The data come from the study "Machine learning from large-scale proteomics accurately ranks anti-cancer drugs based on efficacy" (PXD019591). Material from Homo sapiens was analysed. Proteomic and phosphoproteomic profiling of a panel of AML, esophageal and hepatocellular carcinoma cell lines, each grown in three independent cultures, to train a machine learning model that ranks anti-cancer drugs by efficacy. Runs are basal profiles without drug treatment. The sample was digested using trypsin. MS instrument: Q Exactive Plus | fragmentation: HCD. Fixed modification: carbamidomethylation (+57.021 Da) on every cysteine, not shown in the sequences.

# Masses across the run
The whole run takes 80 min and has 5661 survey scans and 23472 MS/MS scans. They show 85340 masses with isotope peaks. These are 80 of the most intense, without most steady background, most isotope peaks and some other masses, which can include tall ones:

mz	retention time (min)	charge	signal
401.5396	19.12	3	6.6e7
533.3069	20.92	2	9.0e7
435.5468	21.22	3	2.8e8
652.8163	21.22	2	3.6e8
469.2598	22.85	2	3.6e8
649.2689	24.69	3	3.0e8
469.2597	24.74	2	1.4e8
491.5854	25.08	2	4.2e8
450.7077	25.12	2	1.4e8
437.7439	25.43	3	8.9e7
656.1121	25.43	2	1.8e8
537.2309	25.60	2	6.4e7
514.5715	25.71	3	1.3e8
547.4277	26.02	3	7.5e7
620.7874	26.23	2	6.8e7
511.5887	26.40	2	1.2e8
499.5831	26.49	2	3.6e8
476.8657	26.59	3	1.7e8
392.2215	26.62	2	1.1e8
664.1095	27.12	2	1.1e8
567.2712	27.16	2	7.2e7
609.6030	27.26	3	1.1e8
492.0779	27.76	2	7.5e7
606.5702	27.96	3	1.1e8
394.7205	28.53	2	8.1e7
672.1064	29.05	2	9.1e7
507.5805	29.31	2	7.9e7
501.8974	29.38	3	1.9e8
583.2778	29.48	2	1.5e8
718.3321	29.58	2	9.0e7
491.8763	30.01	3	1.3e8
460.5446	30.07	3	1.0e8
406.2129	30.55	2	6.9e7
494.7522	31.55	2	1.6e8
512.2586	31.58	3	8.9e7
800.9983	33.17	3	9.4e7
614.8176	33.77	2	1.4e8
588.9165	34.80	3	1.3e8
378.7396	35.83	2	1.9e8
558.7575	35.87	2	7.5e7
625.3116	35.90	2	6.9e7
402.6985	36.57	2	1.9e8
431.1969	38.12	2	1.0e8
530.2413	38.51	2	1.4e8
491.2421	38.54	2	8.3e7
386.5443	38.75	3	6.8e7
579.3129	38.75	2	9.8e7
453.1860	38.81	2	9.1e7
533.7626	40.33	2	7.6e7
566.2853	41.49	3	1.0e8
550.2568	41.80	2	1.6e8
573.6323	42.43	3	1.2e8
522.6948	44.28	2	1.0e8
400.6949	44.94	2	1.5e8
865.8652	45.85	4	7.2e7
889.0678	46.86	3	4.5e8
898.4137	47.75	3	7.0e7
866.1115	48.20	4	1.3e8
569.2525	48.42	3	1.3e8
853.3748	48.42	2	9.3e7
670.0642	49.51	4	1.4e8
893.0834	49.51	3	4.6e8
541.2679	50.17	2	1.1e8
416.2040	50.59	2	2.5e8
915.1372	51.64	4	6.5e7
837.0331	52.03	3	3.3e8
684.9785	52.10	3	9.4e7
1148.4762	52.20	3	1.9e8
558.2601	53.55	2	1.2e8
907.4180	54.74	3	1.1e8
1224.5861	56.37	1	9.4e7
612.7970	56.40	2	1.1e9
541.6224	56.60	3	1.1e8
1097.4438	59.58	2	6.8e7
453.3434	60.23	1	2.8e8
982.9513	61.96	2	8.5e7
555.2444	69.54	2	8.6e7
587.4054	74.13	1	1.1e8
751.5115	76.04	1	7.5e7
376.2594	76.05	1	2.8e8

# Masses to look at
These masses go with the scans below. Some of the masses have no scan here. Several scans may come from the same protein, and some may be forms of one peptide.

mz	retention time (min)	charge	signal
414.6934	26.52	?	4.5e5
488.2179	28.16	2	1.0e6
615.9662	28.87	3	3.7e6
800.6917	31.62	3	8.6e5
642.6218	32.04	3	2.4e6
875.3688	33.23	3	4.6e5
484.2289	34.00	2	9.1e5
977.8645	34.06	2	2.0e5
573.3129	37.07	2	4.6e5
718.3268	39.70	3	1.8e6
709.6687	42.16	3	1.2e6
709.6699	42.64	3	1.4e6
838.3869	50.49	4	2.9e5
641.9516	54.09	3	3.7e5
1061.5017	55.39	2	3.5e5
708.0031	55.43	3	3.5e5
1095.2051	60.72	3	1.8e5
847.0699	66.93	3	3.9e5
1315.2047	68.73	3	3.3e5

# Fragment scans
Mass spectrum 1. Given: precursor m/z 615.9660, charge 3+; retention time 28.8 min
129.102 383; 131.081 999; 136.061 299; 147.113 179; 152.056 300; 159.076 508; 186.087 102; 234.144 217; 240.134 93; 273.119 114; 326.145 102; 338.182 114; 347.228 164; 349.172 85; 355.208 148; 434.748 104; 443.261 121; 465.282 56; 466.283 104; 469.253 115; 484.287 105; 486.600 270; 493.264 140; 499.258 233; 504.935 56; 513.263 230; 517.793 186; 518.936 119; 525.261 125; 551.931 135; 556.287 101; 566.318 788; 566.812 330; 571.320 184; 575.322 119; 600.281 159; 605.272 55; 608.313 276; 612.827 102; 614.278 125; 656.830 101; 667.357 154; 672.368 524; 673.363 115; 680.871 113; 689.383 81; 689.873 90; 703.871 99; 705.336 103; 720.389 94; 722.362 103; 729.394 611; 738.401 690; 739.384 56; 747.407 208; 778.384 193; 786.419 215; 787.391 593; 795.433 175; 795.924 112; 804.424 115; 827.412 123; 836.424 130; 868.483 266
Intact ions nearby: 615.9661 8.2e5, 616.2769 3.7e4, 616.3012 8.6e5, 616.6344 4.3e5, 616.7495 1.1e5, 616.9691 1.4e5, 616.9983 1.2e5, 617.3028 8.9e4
Assignments: 129.102 y1-H2O, 131.081 a2, 147.113 y1, 159.076 b2, 186.087 internal-AN, 234.144 y2, 273.119 b3, 326.145 internal-TSH, 338.182 internal-SHI, 347.228 y3, 355.208 internal-PTR, 434.748 y8++, 469.253 internal-NPTR, 484.287 y4, 525.261 y14+++, 571.320 y5, 672.368 y6, 689.873 y13-H3PO4++, 738.401 y14-H3PO4++, 778.384 y14-H2O++, 787.391 y14++, 868.483 y8
What it could be:
  SANPTRPSS(ph)PVTSHISK | 0.90
  SANPTRPS(ph)SPVTSHISK | 0.10
The peaks do not settle the modification site.

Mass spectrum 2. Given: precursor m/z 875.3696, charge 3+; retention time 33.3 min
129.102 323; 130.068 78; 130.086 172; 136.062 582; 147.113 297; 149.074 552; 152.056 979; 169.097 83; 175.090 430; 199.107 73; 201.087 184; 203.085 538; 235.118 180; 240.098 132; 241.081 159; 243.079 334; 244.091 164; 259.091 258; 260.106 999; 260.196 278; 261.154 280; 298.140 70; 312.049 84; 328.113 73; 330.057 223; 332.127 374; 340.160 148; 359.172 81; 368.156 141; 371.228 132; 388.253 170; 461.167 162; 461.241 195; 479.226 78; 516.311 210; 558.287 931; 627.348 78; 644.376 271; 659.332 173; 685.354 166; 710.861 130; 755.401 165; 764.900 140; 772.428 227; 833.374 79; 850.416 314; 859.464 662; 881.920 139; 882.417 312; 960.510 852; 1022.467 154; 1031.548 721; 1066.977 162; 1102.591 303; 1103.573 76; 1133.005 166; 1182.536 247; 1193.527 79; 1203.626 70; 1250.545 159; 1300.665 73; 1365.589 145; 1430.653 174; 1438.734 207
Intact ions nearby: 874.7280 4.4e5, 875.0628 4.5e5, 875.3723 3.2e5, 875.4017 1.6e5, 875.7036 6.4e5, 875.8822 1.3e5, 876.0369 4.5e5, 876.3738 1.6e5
Assignments: 129.102 y1-H2O, 130.086 y1-NH3, 147.113 y1, 175.090 a2, 203.085 b2, 260.196 y2, 332.127 b3, 371.228 y3-NH3, 388.253 y3, 461.167 b4, 516.311 y4, 627.348 y5-NH3, 644.376 y5, 685.354 y13-H3PO4++, 755.401 y6-NH3, 772.428 y6, 859.464 y7, 960.510 y8, 1031.548 y9, 1102.591 y10, 1203.626 y11, 1300.665 y12
What it could be:
  MAEESSSSSSSSS(ph)PTAATSQQQQLK | 0.75
  other | 0.25

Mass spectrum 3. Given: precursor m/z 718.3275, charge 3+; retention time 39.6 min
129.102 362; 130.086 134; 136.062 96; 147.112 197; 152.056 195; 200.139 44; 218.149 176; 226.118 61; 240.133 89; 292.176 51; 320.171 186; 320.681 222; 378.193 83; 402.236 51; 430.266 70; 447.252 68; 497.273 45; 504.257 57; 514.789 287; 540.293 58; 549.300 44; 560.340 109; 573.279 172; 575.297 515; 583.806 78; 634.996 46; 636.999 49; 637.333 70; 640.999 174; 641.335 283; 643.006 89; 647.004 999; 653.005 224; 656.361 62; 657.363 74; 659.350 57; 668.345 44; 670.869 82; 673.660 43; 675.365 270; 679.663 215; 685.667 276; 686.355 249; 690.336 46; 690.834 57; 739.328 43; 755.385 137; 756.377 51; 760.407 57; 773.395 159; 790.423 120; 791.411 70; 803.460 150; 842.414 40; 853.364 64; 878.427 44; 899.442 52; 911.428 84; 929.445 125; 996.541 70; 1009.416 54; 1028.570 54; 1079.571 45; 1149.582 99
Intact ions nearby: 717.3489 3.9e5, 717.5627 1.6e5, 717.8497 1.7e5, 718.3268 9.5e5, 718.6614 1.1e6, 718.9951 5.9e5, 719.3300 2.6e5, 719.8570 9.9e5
Assignments: 129.102 y1-H2O, 130.086 y1-NH3, 147.112 y1, 200.139 y2-H2O, 218.149 y2, 292.176 a2, 320.171 b2, 402.236 y7++, 447.252 y4, 504.257 b4, 514.789 y9++, 549.300 y10-H3PO4++, 560.340 y5, 573.279 b5-H3PO4, 675.365 y6, 685.667 p-H3PO4+++, 686.355 b6-H3PO4, 773.395 b7-H3PO4, 803.460 y7, 853.364 b7-H2O, 1028.570 y9
What it could be:
  RYPSS(ph)ISSS(ph)PQKDLTQAK | 0.70
  RYPSSISS(ph)S(ph)PQKDLTQAK | 0.15
  RYPSSIS(ph)SS(ph)PQKDLTQAK | 0.05
The peaks do not settle the modification site.

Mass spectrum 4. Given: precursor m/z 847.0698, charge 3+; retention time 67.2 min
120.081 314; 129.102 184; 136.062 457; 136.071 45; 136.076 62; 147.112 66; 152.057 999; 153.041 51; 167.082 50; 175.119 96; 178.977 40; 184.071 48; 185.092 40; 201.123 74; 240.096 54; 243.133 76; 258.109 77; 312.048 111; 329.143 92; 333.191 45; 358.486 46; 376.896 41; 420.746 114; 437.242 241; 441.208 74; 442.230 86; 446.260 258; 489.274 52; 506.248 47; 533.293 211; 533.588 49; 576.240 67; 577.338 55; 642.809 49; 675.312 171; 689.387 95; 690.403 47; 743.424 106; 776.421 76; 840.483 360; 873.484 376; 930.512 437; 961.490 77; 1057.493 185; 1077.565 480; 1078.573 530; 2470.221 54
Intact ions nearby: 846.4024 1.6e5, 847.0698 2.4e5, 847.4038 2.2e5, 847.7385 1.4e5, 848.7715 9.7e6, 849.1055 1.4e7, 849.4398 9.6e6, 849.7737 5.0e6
Assignments: 129.102 y1-H2O, 147.112 y1, 420.746 y8++, 446.260 y4, 533.293 y5, 576.240 b5, 577.338 b6-H3PO4, 675.312 b6, 743.424 y7, 840.483 y8, 1057.493 b10-H2O
What it could be:
  T(ph)PSPLVLEGTIEQSS(ph)PPLSPTTK | 0.30
  TPS(ph)PLVLEGTIEQSS(ph)PPLSPTTK | 0.25
  T(ph)PSPLVLEGTIEQS(ph)SPPLSPTTK | 0.15
  TPS(ph)PLVLEGTIEQS(ph)SPPLSPTTK | 0.15
  other | 0.15
The peaks do not settle the modification site.

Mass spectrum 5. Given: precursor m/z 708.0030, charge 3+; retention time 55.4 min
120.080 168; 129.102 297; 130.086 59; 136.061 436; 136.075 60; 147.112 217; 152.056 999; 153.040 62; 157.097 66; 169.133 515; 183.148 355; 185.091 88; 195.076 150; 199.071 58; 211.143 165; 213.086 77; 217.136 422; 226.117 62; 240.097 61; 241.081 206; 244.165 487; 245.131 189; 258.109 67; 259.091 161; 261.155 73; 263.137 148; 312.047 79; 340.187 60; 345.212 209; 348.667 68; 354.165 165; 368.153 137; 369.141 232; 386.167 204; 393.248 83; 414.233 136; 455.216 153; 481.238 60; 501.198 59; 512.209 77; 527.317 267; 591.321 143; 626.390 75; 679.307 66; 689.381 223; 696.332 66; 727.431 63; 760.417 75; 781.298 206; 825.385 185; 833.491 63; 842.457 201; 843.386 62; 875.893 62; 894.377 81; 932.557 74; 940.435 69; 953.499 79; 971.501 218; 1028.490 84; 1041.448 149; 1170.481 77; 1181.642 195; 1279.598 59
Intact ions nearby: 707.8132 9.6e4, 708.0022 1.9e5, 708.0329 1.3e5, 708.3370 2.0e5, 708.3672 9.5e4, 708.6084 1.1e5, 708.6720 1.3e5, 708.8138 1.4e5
Assignments: 129.102 y1-H2O, 130.086 y1-NH3, 147.112 y1, 240.097 b2-H2O, 241.081 b2-NH3, 258.109 b2, 340.187 internal-EPL, 345.212 y3, 368.153 b3-H2O, 369.141 b3-NH3, 386.167 b3, 414.233 y4-H3PO4, 455.216 internal-PLED, 481.238 b4-H2O, 512.209 y4, 527.317 y5-H3PO4, 591.321 y11-H3PO4++, 626.390 y6-H3PO4, 696.332 b6-H2O, 727.431 y7-H3PO4, 825.385 b7-H2O, 842.457 y8-H3PO4, 843.386 b7, 940.435 b8, 971.501 y9-H3PO4, 1181.642 y11-H3PO4, 1279.598 y11
What it could be:
  QEQINTEPLEDTVLS(ph)PTK | 0.98

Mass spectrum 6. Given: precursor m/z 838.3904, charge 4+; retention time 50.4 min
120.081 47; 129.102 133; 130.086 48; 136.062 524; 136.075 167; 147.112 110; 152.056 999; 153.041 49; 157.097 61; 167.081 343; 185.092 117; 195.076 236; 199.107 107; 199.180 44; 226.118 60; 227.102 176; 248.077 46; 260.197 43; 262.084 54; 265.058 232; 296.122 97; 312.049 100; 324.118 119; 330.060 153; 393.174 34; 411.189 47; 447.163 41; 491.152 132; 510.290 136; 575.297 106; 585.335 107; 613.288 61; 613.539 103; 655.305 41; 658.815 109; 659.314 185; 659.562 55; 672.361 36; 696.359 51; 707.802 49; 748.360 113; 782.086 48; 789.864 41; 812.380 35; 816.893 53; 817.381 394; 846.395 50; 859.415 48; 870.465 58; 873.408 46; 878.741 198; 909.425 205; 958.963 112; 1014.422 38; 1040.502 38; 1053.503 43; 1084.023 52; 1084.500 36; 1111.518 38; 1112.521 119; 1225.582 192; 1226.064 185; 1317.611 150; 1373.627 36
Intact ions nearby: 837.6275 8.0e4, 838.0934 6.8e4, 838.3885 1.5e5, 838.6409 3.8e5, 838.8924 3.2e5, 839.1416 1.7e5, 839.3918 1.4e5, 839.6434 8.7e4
Assignments: none made
What it could be: unknown

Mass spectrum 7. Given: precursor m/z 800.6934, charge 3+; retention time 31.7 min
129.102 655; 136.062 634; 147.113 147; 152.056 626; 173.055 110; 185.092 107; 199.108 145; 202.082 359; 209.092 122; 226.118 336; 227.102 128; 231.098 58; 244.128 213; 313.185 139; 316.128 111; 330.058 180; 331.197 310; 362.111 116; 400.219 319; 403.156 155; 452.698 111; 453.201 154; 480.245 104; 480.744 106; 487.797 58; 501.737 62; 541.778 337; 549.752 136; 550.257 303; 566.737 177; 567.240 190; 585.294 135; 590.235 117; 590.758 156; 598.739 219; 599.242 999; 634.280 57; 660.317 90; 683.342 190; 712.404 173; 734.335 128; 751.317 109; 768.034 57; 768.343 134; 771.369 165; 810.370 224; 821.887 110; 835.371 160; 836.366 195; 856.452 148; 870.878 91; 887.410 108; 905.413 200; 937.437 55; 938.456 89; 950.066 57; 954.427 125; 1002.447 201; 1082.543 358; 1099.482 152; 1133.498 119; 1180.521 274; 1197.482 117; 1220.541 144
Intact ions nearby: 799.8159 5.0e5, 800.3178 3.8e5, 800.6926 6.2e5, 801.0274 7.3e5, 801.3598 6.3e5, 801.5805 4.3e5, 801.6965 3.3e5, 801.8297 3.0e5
Assignments: 129.102 y1-H2O, 147.113 y1, 226.118 b2-H2O, 227.102 b2-NH3, 244.128 b2, 313.185 y3-H2O, 331.197 y3, 400.219 y4-H3PO4, 501.737 b10++, 541.778 y11-H3PO4++, 585.294 y12-H3PO4++, 590.758 y11++, 634.280 y12++, 660.317 b6, 712.404 y7-H3PO4, 768.034 p-H3PO4+++, 771.369 y16-H3PO4++, 810.370 y7, 821.887 y17-H3PO4++, 835.371 b17-H2O++, 856.452 y9-H3PO4, 870.878 y17++, 887.410 b9-H2O, 905.413 b9, 954.427 y9, 1082.543 y11-H3PO4, 1133.498 b11, 1180.521 y11, 1220.541 b12
What it could be:
  DKTESVTSGPMSPEGSPSKS(ph)PSK | 0.95

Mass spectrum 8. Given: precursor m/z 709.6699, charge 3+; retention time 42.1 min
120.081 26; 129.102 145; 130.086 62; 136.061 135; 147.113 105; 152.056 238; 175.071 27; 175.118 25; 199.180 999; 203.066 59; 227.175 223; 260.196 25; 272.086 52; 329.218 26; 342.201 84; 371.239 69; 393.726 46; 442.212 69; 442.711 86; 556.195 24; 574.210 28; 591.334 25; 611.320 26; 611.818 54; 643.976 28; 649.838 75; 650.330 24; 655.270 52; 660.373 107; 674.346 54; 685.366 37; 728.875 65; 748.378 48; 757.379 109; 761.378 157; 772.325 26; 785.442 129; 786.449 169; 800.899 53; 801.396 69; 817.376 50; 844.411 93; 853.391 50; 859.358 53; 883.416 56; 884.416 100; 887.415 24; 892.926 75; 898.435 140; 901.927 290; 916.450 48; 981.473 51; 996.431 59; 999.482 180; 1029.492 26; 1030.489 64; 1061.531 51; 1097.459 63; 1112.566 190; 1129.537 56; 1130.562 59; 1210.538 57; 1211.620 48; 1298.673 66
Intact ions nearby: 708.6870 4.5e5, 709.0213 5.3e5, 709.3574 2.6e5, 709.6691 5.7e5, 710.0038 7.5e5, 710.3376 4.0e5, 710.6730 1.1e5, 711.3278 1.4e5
Assignments: 129.102 y1-H2O, 130.086 y1-NH3, 147.113 y1, 175.071 internal-SS, 199.180 a2, 203.066 internal-DS, 227.175 b2, 260.196 y2, 329.218 y3-H3PO4, 342.201 b3, 649.838 y13-H3PO4++, 674.346 y7-H3PO4, 728.875 y15-H3PO4++, 757.379 y16-H3PO4++, 761.378 y8-H3PO4, 772.325 y7, 800.899 y17-H3PO4++, 801.396 y17-H3PO4++ isotope, 844.411 y18-H3PO4++, 859.358 y8, 898.435 y9-H3PO4, 901.927 y19-H3PO4++, 999.482 y10-H3PO4, 1097.459 y10, 1112.566 y11-H3PO4, 1210.538 y11, 1211.620 y12-H3PO4, 1298.673 y13-H3PO4
What it could be:
  LIDSSGSASVLTHSSSGNS(ph)LK | 0.45
  LIDSSGSASVLTHSSS(ph)GNSLK | 0.30
  LIDSSGSASVLTHSS(ph)SGNSLK | 0.25
The peaks do not settle the modification site.

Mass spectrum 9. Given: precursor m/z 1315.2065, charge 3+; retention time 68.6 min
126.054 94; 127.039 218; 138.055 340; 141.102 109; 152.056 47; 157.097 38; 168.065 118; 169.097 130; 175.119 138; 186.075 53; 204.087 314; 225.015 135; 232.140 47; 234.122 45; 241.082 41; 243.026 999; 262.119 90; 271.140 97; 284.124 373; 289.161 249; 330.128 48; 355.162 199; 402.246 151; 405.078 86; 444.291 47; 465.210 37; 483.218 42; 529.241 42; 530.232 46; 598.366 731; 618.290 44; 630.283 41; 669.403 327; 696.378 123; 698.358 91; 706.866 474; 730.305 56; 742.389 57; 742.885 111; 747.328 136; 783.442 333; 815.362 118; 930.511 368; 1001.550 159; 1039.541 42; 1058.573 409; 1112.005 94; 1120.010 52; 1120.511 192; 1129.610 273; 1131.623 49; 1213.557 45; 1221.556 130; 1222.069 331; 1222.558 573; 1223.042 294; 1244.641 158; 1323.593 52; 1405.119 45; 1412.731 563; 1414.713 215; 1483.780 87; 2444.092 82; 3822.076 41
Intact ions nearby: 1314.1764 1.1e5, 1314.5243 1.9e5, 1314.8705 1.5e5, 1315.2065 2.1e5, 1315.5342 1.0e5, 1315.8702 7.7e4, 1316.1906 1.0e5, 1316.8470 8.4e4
Assignments: 138.055 ox HexNAc fragment, 168.065 ox HexNAc-2H2O, 175.119 y1, 186.075 ox HexNAc-H2O, 204.087 ox HexNAc, 232.140 y2, 444.291 y4, 696.378 y6, 1120.010 Y0++, 1120.511 Y0++ isotope, 1221.556 Y1++
What it could be:
  VTTYCN(HexNAc2Hex8)ETMTGWVHDVLGR as its M+2 isotope | 0.90

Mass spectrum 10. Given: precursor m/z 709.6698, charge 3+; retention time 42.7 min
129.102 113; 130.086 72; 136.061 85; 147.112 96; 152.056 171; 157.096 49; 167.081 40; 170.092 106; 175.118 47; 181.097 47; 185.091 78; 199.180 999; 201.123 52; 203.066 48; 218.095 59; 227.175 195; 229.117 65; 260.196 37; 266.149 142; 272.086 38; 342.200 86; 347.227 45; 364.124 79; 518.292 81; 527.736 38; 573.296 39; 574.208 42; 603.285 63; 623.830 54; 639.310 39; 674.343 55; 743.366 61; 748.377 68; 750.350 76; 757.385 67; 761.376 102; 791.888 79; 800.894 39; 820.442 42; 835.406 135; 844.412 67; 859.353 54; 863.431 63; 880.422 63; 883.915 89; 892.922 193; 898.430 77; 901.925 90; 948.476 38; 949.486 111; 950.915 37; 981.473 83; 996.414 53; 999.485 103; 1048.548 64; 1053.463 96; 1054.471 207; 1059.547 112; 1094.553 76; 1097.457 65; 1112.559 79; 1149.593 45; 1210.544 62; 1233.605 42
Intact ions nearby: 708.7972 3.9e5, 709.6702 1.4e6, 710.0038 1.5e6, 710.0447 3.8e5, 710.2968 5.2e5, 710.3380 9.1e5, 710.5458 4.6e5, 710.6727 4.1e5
Assignments: 129.102 y1-H2O, 130.086 y1-NH3, 147.112 y1, 199.180 a2, 201.123 internal-SL, 203.066 internal-DS, 227.175 b2, 229.117 internal-ID, 260.196 y2, 342.200 b3, 347.227 y3, 518.292 y5, 674.343 y7-H3PO4, 757.385 y16-H3PO4++, 761.376 y8-H3PO4, 800.894 y17-H3PO4++, 844.412 y18-H3PO4++, 859.353 y8, 898.430 y9-H3PO4, 901.925 y19-H3PO4++, 950.915 y19++, 996.414 y9, 999.485 y10-H3PO4, 1097.457 y10, 1112.559 y11-H3PO4, 1210.544 y11
What it could be:
  LIDSSGSASVLTHSS(ph)SGNSLK | 0.45
  LIDSSGSASVLTHSSS(ph)GNSLK | 0.45
  LIDSSGSASVLTHS(ph)SSGNSLK | 0.10
The peaks do not settle the modification site.

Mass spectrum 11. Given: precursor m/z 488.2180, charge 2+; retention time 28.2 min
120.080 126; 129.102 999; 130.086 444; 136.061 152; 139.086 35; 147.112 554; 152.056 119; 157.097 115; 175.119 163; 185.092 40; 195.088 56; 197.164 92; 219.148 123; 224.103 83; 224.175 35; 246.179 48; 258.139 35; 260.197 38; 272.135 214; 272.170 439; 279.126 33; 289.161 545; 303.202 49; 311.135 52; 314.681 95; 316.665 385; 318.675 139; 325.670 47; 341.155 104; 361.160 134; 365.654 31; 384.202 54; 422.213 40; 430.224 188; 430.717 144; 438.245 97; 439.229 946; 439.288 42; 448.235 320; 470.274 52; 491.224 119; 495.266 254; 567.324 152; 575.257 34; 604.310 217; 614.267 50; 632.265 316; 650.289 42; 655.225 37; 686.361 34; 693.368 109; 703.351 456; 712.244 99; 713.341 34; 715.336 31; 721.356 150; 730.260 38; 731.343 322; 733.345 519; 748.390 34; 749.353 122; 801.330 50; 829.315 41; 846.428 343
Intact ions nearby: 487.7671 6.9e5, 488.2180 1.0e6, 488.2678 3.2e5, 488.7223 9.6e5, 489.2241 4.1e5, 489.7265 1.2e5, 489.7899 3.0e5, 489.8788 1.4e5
Assignments: 120.080 Imm-F, 129.102 y1-H2O, 130.086 y1-NH3, 147.112 y1, 246.179 y2, 272.135 b2, 303.202 y3, 341.155 b3-H3PO4, 439.229 p-H3PO4++, 575.257 b5-H3PO4, 655.225 b5-H2O, 712.244 b6-H2O, 721.356 y7-H3PO4, 730.260 b6, 731.343 b7-H3PO4, 801.330 a7, 829.315 b7
What it could be:
  RDS(ph)FSGVK | 0.90
  RDSFS(ph)GVK | 0.05
The peaks do not settle the modification site.

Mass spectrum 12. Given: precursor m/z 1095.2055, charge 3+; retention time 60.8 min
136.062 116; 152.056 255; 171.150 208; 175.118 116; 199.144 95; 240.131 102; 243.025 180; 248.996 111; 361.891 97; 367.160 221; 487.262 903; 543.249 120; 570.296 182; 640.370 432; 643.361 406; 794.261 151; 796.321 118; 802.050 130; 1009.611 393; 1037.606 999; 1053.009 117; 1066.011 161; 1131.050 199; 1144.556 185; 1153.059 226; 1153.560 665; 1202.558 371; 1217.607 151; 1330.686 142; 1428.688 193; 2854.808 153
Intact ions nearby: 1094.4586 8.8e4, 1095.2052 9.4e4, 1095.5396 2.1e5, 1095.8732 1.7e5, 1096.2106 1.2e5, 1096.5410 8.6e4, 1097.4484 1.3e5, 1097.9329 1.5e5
Assignments: none made
What it could be: unknown

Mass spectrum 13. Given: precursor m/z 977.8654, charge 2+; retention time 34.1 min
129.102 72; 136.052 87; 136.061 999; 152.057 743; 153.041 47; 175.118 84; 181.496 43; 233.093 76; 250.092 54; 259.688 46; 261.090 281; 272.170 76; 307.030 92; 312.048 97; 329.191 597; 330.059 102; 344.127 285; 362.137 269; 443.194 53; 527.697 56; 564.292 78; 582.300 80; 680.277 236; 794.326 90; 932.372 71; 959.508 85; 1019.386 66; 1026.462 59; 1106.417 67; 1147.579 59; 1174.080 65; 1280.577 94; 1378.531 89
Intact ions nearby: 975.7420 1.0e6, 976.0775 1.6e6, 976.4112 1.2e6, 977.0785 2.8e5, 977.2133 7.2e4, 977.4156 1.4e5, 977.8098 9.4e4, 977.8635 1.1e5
Assignments: 175.118 y1, 233.093 a2, 261.090 b2, 329.191 y3, 344.127 b3-H2O, 362.137 b3, 443.194 b4-H2O, 582.300 y6-H3PO4, 680.277 y6, 794.326 y7
What it could be:
  METVSNAS(ph)SSSNPSS(ph)PGR | 0.25
  METVSNASS(ph)SSNPSS(ph)PGR | 0.25
  METVS(ph)NASSSSNPSS(ph)PGR | 0.20
  METVSNASSS(ph)SNPSS(ph)PGR | 0.05
  other | 0.25
The peaks do not settle the modification site.

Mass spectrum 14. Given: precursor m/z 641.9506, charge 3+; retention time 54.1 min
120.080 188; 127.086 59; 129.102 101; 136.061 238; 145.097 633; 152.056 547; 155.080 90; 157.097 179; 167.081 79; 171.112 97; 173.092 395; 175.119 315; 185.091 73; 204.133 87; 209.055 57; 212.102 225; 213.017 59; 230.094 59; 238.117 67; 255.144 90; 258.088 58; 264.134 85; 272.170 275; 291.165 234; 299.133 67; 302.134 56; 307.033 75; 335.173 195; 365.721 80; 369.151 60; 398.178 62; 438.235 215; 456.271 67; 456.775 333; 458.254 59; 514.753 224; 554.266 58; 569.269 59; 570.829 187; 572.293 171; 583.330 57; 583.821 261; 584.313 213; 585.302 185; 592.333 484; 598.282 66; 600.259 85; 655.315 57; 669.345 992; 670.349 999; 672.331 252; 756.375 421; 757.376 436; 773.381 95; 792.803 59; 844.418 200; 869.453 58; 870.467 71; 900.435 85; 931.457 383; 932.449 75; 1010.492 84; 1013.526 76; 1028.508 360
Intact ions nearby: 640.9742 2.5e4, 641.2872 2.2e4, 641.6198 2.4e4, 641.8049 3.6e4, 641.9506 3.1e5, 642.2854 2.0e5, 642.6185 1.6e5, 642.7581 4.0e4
Assignments: 120.080 Imm-F, 129.102 y1-H2O, 145.097 a2, 155.080 b2-H2O, 173.092 b2, 204.133 y2, 291.165 y3, 302.134 b3, 438.235 y4, 514.753 y10++, 585.302 y5, 600.259 b6-H3PO4, 672.331 y6, 773.381 y7, 844.418 y8, 931.457 y9, 1010.492 y10-H2O, 1028.508 y10
What it could be:
  TAESQT(ph)PTPSATSFFSGK | 0.70
  TAES(ph)QTPTPSATSFFSGK | 0.15
  TAESQTPT(ph)PSATSFFSGK | 0.15
The peaks do not settle the modification site.

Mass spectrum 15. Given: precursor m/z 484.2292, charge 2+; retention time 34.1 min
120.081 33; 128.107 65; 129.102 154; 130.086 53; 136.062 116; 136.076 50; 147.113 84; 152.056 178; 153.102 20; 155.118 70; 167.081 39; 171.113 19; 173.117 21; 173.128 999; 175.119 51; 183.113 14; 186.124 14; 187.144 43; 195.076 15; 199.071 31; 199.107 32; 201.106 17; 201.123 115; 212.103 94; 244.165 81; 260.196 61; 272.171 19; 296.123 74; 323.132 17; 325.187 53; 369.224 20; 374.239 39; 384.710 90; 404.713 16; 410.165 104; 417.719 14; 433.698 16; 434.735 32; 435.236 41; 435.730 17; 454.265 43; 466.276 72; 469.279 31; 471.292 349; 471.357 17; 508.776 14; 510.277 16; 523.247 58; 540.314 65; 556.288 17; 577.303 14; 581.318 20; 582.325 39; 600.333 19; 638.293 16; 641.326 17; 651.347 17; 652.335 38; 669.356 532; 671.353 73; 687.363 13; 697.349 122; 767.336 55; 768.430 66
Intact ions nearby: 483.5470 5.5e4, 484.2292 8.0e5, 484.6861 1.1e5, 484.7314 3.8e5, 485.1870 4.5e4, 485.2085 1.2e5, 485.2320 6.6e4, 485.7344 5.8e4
Assignments: 129.102 y1-H2O, 130.086 y1-NH3, 147.113 y1, 173.128 a2, 183.113 b2-H2O, 201.123 b2, 212.103 internal-PN, 260.196 y2, 325.187 internal-PNL, 374.239 y3, 435.236 p-H3PO4++, 454.265 y4-NH3, 471.292 y4, 582.325 y5-H2O, 600.333 y5, 669.356 y6-H3PO4, 767.336 y6, 768.430 y7-H3PO4
What it could be:
  TVS(ph)EPNLK | 0.99

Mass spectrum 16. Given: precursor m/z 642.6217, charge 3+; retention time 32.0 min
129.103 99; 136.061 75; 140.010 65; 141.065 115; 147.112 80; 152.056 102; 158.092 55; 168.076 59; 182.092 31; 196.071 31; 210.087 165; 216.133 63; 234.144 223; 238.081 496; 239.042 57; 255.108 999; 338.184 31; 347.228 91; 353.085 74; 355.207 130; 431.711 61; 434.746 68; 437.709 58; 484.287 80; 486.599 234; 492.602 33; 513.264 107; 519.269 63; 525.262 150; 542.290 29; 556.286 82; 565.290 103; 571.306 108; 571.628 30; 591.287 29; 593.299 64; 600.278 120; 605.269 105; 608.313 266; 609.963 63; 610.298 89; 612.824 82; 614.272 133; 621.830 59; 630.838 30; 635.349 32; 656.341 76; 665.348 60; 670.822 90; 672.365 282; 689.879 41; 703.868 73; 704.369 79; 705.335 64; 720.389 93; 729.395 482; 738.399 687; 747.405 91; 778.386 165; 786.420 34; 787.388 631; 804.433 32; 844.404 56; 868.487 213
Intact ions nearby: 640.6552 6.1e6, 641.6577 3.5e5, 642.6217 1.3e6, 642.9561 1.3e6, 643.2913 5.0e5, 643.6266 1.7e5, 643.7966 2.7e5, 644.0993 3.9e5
Relative to scan 1, the neutral mass is about 79.97 Da heavier. Shared peaks include scan 1's y2, y3, y4, y6, y8, y8++, y14++ and y14+++. Moved by the same mass: scan 1's b2 to 239.042, b3 to 353.085.
Assignments: 129.103 y1-H2O, 140.010 a1, 141.065 b2-H3PO4, 147.112 y1, 216.133 y2-H2O, 234.144 y2, 239.042 b2, 255.108 b3-H3PO4, 338.184 internal-SHI, 347.228 y3, 353.085 b3, 355.207 internal-PTR, 434.746 y8++, 484.287 y4, 525.262 y14+++, 609.963 p-H3PO4+++, 610.298 p-H3PO4+++ isotope, 635.349 internal-PVTSHI, 672.365 y6, 689.879 y13-H3PO4++, 738.399 y14-H3PO4++, 778.386 y14-H2O++, 787.388 y14++, 844.404 y15++, 868.487 y8
What it could be:
  S(ph)ANPTRPSS(ph)PVTSHISK | 0.80
  S(ph)ANPTRPS(ph)SPVTSHISK | 0.15
The peaks do not settle the modification site.

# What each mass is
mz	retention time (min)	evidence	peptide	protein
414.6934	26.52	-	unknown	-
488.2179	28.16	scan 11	RDS(ph)FSGVK (site uncertain)	ARID5B
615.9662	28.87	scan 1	SANPTRPSS(ph)PVTSHISK (site uncertain)	BAP1
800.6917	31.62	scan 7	DKTESVTSGPMSPEGSPSKS(ph)PSK	ADD2
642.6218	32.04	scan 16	S(ph)ANPTRPSS(ph)PVTSHISK (site uncertain)	BAP1
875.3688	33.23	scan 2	MAEESSSSSSSSS(ph)PTAATSQQQQLK (uncertain)	CUL4B, if the peptide is right
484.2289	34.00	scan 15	TVS(ph)EPNLK	HDAC7
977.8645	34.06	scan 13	METVSNAS(ph)SSSNPSS(ph)PGR (only a guess)	PDS5B, if the peptide is right
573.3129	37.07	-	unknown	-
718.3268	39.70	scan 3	RYPSS(ph)ISSS(ph)PQKDLTQAK (site uncertain)	UBAP2L
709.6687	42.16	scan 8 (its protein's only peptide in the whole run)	LIDSSGSASVLTHSSSGNS(ph)LK (site uncertain)	OSBPL9 (rests on one peptide)
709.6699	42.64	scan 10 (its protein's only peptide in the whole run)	LIDSSGSASVLTHSS(ph)SGNSLK (site uncertain)	OSBPL9 (rests on one peptide)
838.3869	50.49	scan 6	unknown	-
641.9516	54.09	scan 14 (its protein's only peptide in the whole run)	TAESQT(ph)PTPSATSFFSGK (site uncertain)	ADAR (rests on one peptide)
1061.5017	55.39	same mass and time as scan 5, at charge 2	QEQINTEPLEDTVLS(ph)PTK	POLR1G
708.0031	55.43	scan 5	QEQINTEPLEDTVLS(ph)PTK	POLR1G
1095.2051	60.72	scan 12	unknown	-
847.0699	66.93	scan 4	T(ph)PSPLVLEGTIEQSS(ph)PPLSPTTK (site uncertain)	LSP1
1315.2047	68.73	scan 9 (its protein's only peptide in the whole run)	VTTYCN(HexNAc2Hex8)ETMTGWVHDVLGR as its M+2 isotope	CTSC (rests on one peptide)